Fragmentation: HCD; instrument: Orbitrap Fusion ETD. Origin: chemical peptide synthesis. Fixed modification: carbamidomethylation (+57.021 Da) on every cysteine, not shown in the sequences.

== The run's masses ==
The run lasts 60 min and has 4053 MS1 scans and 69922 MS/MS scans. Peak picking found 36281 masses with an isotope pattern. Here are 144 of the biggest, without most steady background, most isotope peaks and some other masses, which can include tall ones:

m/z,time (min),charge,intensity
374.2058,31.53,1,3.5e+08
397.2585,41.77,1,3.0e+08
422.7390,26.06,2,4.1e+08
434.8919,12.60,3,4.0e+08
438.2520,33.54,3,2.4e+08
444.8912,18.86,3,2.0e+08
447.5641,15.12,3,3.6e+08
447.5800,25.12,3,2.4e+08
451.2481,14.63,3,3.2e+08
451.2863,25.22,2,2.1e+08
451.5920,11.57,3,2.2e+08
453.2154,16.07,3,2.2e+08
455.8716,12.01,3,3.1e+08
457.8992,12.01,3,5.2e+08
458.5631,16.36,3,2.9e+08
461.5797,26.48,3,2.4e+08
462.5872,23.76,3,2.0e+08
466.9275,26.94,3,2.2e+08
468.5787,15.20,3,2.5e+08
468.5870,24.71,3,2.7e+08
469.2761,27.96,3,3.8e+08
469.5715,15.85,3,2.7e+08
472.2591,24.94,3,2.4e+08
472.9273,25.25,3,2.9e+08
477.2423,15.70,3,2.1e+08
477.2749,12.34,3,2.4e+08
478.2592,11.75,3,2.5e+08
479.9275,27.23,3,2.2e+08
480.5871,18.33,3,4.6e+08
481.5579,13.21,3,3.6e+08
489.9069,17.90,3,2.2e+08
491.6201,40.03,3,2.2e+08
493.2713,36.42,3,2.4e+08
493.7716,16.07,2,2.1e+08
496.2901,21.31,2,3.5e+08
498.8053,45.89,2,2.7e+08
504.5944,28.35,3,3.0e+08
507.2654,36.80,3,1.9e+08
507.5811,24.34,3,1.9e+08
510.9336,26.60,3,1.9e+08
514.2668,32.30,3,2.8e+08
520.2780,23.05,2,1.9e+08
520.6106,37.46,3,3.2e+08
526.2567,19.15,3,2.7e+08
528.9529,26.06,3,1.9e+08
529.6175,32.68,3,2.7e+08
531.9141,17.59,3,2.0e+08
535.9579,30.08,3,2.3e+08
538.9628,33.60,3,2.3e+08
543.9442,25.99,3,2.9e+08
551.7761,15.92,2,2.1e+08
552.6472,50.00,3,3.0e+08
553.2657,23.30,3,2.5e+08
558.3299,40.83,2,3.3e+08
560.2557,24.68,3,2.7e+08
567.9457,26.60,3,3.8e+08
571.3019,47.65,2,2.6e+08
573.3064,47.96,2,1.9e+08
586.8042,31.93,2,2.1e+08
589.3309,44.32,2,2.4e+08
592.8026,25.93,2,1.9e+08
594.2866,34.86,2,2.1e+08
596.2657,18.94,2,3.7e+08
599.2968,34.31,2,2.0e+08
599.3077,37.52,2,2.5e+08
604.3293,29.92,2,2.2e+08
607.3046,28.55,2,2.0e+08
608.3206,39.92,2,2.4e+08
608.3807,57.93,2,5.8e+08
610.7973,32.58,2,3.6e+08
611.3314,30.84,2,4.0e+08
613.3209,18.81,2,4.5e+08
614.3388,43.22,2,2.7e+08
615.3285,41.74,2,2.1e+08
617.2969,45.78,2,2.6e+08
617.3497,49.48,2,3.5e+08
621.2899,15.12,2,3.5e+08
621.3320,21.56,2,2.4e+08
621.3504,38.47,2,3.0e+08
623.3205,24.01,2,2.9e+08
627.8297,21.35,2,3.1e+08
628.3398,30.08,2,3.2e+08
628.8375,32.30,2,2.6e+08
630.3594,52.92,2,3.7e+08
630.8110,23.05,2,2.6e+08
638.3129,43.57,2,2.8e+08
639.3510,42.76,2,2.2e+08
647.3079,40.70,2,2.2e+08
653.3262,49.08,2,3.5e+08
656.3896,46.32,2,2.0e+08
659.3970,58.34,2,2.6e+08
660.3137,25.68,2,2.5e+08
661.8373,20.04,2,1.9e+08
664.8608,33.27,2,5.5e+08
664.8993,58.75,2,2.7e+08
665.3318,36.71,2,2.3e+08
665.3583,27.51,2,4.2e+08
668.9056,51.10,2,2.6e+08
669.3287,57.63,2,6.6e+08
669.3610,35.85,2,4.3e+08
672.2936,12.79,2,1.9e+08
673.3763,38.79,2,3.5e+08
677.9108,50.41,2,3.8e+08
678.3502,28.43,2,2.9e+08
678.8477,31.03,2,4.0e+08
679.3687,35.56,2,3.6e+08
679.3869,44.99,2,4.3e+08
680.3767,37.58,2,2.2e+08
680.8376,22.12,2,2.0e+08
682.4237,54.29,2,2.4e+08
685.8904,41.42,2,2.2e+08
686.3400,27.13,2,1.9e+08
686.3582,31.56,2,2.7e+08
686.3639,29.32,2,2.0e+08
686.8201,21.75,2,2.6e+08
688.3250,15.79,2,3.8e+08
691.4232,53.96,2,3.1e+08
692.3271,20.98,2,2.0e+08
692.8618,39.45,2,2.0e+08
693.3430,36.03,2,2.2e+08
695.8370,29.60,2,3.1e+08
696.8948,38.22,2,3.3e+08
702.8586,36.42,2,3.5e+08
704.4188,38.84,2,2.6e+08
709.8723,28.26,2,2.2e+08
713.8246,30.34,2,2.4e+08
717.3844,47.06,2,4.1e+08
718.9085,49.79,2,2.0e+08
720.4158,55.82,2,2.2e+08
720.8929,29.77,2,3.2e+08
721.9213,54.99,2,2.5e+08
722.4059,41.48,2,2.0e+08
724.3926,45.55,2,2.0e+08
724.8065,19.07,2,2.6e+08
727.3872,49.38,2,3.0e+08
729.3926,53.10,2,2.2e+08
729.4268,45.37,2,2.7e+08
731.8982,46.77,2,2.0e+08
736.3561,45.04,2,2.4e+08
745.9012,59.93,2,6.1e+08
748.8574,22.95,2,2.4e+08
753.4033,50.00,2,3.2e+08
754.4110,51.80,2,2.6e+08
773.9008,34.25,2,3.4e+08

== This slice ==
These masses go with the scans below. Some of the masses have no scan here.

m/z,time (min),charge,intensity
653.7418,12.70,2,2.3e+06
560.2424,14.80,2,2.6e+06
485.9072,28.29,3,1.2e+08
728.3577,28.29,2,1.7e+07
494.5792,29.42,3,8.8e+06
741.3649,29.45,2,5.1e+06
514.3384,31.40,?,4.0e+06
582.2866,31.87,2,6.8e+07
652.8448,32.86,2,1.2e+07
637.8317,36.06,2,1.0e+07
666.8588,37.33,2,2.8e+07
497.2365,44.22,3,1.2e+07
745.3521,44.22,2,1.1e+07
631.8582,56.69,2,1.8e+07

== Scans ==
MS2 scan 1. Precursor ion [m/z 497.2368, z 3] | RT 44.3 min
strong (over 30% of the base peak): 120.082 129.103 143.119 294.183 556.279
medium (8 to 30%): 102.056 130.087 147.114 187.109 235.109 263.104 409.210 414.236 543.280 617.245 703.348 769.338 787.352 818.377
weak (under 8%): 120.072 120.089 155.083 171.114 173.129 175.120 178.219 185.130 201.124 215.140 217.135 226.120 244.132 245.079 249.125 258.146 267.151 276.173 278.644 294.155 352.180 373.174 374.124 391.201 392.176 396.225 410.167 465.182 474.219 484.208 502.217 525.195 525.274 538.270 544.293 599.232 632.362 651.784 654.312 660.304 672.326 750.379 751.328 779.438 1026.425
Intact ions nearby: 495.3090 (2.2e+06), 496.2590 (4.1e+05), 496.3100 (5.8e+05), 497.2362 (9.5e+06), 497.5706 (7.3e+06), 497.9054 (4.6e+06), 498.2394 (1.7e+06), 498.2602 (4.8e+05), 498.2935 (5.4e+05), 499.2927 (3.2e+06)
Interpretation: GLKDEEDFFDFK, 99%
Fragment assignments:
mz,ion
147.114,y1
294.183,y2
409.210,y3
556.279,y4
278.644,y4 2+
703.348,y5
352.180,y5 2+
818.377,y6
474.219,y7 2+
660.304,y10 2+
171.114,b2
414.236,b4
543.280,b5
672.326,b6
787.352,b7
129.103,y1-H2O
130.087,y1-NH3
276.173,y2-H2O
391.201,y3-H2O
538.270,y4-H2O
651.784,y10-NH3 2+
396.225,b4-H2O
525.274,b5-H2O
654.312,b6-H2O
769.338,b7-H2O
143.119,a2
235.109,int. DF-CO
244.132,int. KD
245.079,int. DE
263.104,int. DF
373.174,int. KDE
374.124,int. DEE
410.167,int. DFF
502.217,int. KDEE
525.195,int. DFFD
102.056,immonium E
120.082,immonium F
544.293,b5 M+1

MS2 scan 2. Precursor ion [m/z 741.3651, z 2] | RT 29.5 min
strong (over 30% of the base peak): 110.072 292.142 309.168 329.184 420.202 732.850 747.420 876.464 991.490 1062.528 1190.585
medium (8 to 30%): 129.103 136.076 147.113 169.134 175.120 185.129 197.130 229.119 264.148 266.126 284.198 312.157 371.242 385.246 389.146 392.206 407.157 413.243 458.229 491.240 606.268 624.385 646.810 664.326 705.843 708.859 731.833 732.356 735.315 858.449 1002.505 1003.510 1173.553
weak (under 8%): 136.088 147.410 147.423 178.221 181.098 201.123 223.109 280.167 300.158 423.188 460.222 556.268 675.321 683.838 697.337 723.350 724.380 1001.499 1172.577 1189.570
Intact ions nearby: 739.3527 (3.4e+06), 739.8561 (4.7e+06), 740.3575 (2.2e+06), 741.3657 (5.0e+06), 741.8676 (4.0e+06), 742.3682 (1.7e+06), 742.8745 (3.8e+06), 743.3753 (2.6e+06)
Interpretation: [Delta:H(2)C(2)]-AGHQADEPSFQIR, 75%
Fragment assignments:
mz,ion
175.120,y1
747.420,y6
876.464,y7
991.490,y8
1062.528,y9
1190.585,y10
664.326,y11 2+
292.142,b3
420.202,b4
491.240,b5
606.268,b6
735.315,b7
858.449,y7-H2O
1172.577,y10-H2O
1173.553,y10-NH3
683.838,y12-H2O 2+
264.148,a3
392.206,a4
732.356,precursor-H2O 2+
732.850,precursor-NH3 2+
266.126,int. HQ
460.222,int. PSFQ
110.072,immonium H

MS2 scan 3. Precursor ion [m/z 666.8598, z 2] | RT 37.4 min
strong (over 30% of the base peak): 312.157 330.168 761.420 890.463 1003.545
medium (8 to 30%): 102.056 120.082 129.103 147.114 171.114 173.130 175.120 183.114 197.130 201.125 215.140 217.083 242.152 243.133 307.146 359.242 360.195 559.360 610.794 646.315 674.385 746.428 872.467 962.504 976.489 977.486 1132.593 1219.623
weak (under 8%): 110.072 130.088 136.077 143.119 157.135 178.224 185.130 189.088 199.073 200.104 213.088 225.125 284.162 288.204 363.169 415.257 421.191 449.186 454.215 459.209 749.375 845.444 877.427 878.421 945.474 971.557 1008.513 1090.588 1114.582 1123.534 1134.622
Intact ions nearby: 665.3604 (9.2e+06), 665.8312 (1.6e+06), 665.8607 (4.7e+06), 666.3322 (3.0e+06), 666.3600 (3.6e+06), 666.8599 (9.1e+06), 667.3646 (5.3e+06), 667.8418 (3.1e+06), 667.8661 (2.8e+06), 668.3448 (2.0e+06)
Interpretation: LSEIESDSLALR, 99%
Fragment assignments:
mz,ion
175.120,y1
288.204,y2
359.242,y3
559.360,y5
674.385,y6
761.420,y7
890.463,y8
1003.545,y9
1132.593,y10
1219.623,y11
201.125,b2
330.168,b3
1114.582,y10-H2O
183.114,b2-H2O
312.157,b3-H2O
173.130,a2
157.135,int. LA-CO
185.130,int. LA
189.088,int. SE-CO
199.073,int. SE-H2O
215.140,int. EI-CO
217.083,int. SE
225.125,int. EI-H2O
243.133,int. EI
459.209,int. SEIE
102.056,immonium E

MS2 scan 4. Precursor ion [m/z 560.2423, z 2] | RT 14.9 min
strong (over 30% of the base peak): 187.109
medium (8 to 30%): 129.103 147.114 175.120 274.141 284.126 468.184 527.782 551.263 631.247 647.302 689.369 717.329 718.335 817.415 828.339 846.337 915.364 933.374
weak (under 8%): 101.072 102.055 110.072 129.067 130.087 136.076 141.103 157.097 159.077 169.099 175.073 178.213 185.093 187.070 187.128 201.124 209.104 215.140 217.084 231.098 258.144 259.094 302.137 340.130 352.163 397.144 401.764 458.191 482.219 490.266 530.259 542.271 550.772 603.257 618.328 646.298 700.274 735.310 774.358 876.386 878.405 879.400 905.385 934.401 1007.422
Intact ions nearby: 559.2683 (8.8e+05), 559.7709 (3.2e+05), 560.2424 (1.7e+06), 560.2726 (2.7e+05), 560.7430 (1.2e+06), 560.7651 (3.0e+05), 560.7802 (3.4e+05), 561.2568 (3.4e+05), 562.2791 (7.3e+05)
Interpretation: SDHGAYSQSPA, 99%
Fragment assignments:
mz,ion
187.109,y2
274.141,y3
340.130,b3
397.144,b4
468.184,b5
631.247,b6
846.337,b8
933.374,b9
169.099,y2-H2O
700.274,b7-H2O
828.339,b8-H2O
915.364,b9-H2O
458.191,b9-H2O 2+
175.073,a2
603.257,a6
905.385,a9
129.067,int. GA
157.097,int. SP-CO
185.093,int. SP
101.072,immonium Q
110.072,immonium H
136.076,immonium Y

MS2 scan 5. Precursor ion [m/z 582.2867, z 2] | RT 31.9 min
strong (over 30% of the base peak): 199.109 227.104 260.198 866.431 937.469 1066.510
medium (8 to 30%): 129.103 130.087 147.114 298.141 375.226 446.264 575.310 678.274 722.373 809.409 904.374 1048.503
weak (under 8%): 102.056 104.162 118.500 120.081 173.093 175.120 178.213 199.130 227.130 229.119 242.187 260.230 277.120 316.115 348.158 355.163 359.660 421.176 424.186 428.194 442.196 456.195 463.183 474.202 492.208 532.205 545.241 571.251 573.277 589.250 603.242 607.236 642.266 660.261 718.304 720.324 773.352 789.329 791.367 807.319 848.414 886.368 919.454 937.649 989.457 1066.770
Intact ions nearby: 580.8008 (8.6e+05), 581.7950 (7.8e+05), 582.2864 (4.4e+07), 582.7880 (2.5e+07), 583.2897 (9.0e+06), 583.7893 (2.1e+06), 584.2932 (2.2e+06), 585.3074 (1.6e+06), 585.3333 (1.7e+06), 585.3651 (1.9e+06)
Interpretation: PEAGSFEADLK, 99%
Fragment assignments:
mz,ion
147.114,y1
260.198,y2
375.226,y3
446.264,y4
575.310,y5
722.373,y6
809.409,y7
866.431,y8
937.469,y9
1066.510,y10
227.104,b2
298.141,b3
355.163,b4
442.196,b5
718.304,b7
904.374,b9
129.103,y1-H2O
130.087,y1-NH3
242.187,y2-H2O
848.414,y8-H2O
919.454,y9-H2O
1048.503,y10-H2O
424.186,b5-H2O
571.251,b6-H2O
886.368,b9-H2O
199.109,a2
573.277,precursor-H2O 2+
229.119,int. DL
277.120,int. FE
316.115,int. EAD
348.158,int. FEA
421.176,int. GSFE
463.183,int. FEAD
102.056,immonium E
120.081,immonium F

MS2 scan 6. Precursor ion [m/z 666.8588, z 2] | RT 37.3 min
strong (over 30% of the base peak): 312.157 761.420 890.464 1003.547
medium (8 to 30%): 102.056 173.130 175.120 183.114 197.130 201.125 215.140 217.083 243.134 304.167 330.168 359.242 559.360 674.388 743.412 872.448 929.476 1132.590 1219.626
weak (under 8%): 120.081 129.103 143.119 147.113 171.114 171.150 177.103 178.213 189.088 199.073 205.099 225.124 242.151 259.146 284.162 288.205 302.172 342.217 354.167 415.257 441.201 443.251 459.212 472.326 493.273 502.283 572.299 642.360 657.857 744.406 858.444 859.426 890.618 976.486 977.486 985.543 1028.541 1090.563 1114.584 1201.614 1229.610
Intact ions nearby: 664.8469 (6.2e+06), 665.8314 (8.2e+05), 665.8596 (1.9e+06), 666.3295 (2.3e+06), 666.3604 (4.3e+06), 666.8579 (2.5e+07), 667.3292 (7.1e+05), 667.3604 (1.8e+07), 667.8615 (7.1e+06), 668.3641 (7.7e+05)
Same precursor as scan 3 and at about the same time. Recurring here: scan 3's y3, y5, y6, y7, y8, y9, y10 and y11.
Interpretation: LSEIESDSLALR, 99%
Fragment assignments:
mz,ion
175.120,y1
288.205,y2
359.242,y3
472.326,y4
559.360,y5
674.388,y6
761.420,y7
890.464,y8
1003.547,y9
502.283,y9 2+
1132.590,y10
1219.626,y11
201.125,b2
330.168,b3
443.251,b4
572.299,b5
342.217,y3-NH3
743.412,y7-H2O
872.448,y8-H2O
985.543,y9-H2O
493.273,y9-H2O 2+
1114.584,y10-H2O
1201.614,y11-H2O
183.114,b2-H2O
312.157,b3-H2O
173.130,a2
302.172,a3
415.257,a4
657.857,precursor-H2O 2+
189.088,int. SE-CO
199.073,int. SE-H2O
215.140,int. EI-CO
217.083,int. SE
225.124,int. EI-H2O
243.134,int. EI
459.212,int. SEIE
102.056,immonium E
744.406,y7-H2O M+1

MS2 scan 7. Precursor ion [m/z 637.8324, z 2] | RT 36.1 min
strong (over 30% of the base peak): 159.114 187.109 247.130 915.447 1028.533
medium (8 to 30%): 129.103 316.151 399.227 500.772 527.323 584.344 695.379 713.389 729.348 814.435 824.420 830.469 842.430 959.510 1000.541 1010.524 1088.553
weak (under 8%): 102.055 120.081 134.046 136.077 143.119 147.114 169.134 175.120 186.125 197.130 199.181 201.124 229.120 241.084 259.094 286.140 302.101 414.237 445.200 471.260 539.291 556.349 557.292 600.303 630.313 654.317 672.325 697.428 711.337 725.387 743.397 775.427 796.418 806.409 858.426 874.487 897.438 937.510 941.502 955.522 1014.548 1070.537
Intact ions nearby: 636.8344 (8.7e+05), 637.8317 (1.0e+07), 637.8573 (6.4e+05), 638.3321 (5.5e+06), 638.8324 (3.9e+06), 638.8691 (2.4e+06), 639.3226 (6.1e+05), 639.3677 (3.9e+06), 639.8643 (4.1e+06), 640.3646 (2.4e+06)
Interpretation: SVEEGKIDGIID, 99%
Fragment assignments:
mz,ion
134.046,y1
247.130,y2
830.469,y8
959.510,y9
1088.553,y10
187.109,b2
316.151,b3
445.200,b4
630.313,b6
743.397,b7
858.426,b8
915.447,b9
1028.533,b10
229.120,y2-H2O
399.227,y4-H2O
941.502,y9-H2O
1070.537,y10-H2O
725.387,b7-H2O
897.438,b9-H2O
1010.524,b10-H2O
159.114,a2
1000.541,a10
186.125,int. GK
241.084,int. EE-H2O
259.094,int. EE
286.140,int. IDG
414.237,int. GKID
102.055,immonium E

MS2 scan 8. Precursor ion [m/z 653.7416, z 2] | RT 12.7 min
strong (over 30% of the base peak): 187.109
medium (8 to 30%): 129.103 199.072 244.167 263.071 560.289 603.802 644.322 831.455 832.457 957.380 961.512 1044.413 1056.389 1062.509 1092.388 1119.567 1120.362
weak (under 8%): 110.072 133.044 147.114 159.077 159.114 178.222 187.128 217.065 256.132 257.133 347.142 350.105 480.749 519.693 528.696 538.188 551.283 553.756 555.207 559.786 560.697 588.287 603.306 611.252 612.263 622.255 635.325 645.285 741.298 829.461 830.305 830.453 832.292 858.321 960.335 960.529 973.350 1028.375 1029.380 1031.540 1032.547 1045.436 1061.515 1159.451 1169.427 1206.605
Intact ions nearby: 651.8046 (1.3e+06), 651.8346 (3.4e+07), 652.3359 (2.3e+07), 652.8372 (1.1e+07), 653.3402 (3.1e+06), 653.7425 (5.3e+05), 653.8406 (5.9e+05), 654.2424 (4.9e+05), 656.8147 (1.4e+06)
Interpretation: M[Oxidation]DSSEEHAGCPA, 99%
Fragment assignments:
mz,ion
187.109,y2
347.142,y3
612.263,y6
741.298,y7
957.380,y9
1044.413,y10
1159.451,y11
263.071,b2
350.105,b3
832.292,b7
960.335,b9
1120.362,b10
560.697,b10 2+
199.072,b2-CH4SO
1056.389,b10-CH4SO
1092.388,a10
110.072,immonium H
133.044,immonium C(cam)

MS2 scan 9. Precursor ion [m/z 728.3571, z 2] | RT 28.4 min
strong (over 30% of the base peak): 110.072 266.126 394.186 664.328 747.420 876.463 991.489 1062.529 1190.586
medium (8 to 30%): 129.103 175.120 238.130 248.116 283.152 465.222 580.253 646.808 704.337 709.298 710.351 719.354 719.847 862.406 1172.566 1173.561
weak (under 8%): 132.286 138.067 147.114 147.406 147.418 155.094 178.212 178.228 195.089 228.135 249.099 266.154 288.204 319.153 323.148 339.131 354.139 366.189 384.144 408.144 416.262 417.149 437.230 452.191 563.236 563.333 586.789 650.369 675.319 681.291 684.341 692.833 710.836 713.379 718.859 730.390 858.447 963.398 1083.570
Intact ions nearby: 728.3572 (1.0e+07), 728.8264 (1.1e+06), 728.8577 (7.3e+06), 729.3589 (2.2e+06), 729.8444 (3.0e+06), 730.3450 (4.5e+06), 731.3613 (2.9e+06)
Interpretation: AGHQADEPSFQIR, 99%
Fragment assignments:
mz,ion
175.120,y1
288.204,y2
416.262,y3
563.333,y4
650.369,y5
747.420,y6
876.463,y7
991.489,y8
1062.529,y9
1190.586,y10
664.328,y11 2+
692.833,y12 2+
266.126,b3
394.186,b4
465.222,b5
580.253,b6
709.298,b7
730.390,y6-NH3
858.447,y7-H2O
1172.566,y10-H2O
1173.561,y10-NH3
586.789,y10-H2O 2+
248.116,b3-H2O
238.130,a3
366.189,a4
437.230,a5
681.291,a7
719.354,precursor-H2O 2+
719.847,precursor-NH3 2+
195.089,int. GH
323.148,int. GHQ
452.191,int. HQAD
110.072,immonium H

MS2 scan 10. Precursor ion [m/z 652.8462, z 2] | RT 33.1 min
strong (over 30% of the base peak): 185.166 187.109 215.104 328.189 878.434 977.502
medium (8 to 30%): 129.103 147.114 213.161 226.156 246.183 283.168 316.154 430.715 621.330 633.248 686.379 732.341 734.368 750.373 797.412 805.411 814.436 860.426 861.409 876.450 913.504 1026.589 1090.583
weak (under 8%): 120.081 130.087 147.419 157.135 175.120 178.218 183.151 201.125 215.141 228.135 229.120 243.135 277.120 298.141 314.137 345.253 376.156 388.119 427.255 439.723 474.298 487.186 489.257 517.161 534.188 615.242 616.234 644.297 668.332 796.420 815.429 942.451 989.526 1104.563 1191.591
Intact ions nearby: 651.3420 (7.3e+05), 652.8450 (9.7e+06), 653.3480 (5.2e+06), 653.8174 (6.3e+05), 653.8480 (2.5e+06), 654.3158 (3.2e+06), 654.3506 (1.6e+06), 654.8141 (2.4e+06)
Interpretation: DVLVQEM[Oxidation]EVVK, 99%
Fragment assignments:
mz,ion
147.114,y1
246.183,y2
345.253,y3
474.298,y4
621.330,y5
750.373,y6
878.434,y7
439.723,y7 2+
977.502,y8
489.257,y8 2+
1090.583,y9
215.104,b2
328.189,b3
427.255,b4
129.103,y1-H2O
130.087,y1-NH3
686.379,y6-CH4SO
814.436,y7-CH4SO
860.426,y7-H2O
861.409,y7-NH3
430.715,y7-H2O 2+
913.504,y8-CH4SO
1026.589,y9-CH4SO
187.109,a2
185.166,int. VL-CO
201.125,int. EV-CO
213.161,int. VL
228.135,int. VQ
229.120,int. EV
376.156,int. M[Oxidation]EV
534.188,int. QEM[Oxidation]E
815.429,y7-CH4SO M+1

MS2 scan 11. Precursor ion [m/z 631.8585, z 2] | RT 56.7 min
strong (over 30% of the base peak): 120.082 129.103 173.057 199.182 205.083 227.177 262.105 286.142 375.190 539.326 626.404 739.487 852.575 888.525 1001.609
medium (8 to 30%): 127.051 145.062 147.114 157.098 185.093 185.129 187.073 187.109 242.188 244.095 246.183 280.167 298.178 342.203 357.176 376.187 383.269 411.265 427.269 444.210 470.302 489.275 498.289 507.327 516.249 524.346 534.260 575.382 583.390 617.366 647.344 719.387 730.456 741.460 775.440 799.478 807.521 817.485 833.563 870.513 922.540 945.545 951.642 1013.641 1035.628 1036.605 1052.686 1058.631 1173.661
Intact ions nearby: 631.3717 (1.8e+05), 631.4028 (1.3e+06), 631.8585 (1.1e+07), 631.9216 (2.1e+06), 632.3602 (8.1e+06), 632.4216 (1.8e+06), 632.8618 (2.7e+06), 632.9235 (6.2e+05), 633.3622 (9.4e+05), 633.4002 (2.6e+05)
Interpretation: IKLDLFSALGDA, 99%
Fragment assignments:
mz,ion
205.083,y2
262.105,y3
375.190,y4
242.188,b2
470.302,b4
583.390,b5
730.456,b6
817.485,b7
888.525,b8
1001.609,b9
1058.631,b10
1173.661,b11
187.073,y2-H2O
244.095,y3-H2O
357.176,y4-H2O
799.478,b7-H2O
870.513,b8-H2O
286.142,int. LGD
342.203,int. LDL
376.187,int. DLF
489.275,int. LDLF
120.082,immonium F

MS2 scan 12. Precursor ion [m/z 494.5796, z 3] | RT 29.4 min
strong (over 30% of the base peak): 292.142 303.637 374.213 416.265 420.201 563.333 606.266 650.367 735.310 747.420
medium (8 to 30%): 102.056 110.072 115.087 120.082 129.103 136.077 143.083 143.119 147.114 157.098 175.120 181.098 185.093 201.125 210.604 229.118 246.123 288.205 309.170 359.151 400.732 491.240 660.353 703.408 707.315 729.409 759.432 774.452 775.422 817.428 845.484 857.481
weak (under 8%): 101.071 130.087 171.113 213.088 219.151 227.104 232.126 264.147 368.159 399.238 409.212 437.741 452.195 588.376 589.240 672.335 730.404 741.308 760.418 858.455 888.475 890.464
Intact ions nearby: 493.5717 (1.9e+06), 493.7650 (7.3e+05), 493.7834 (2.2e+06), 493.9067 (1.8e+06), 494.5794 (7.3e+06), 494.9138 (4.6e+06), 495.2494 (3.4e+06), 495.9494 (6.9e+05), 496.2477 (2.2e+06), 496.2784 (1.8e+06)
Compared with scan 9, the neutral mass is about 26.02 Da heavier. Shared peaks include scan 9's y1, y2, y3, y4, y5 and y6. Moved by the same mass: scan 9's b3 to 292.142, b4 to 420.201, b5 to 491.240, b6 to 606.266, b7 to 735.310.
Interpretation: [Delta:H(2)C(2)]-AGHQADEPSFQIR, 80%
Fragment assignments:
mz,ion
175.120,y1
288.205,y2
416.265,y3
563.333,y4
650.367,y5
747.420,y6
374.213,y6 2+
292.142,b3
420.201,b4
210.604,b4 2+
491.240,b5
246.123,b5 2+
606.266,b6
303.637,b6 2+
735.310,b7
368.159,b7 2+
399.238,y3-NH3
729.409,y6-H2O
858.455,y7-H2O
589.240,b6-NH3
359.151,b7-H2O 2+
264.147,a3
707.315,a7
157.098,int. PS-CO
185.093,int. PS
227.104,int. EP
452.195,int. HQAD
101.071,immonium Q
102.056,immonium E
110.072,immonium H
120.082,immonium F
730.404,y6-H2O M+1

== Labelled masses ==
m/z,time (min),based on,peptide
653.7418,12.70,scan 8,M[Oxidation]DSSEEHAGCPA
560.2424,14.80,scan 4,SDHGAYSQSPA
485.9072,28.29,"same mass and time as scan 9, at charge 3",AGHQADEPSFQIR
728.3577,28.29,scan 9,AGHQADEPSFQIR
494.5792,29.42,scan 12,[Delta:H(2)C(2)]-AGHQADEPSFQIR (uncertain)
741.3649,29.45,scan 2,[Delta:H(2)C(2)]-AGHQADEPSFQIR (uncertain)
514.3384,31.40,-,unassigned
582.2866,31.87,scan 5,PEAGSFEADLK
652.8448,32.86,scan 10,DVLVQEM[Oxidation]EVVK
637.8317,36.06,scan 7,SVEEGKIDGIID
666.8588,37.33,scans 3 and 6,LSEIESDSLALR
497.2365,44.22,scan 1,GLKDEEDFFDFK
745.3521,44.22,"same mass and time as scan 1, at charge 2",GLKDEEDFFDFK
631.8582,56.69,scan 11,IKLDLFSALGDA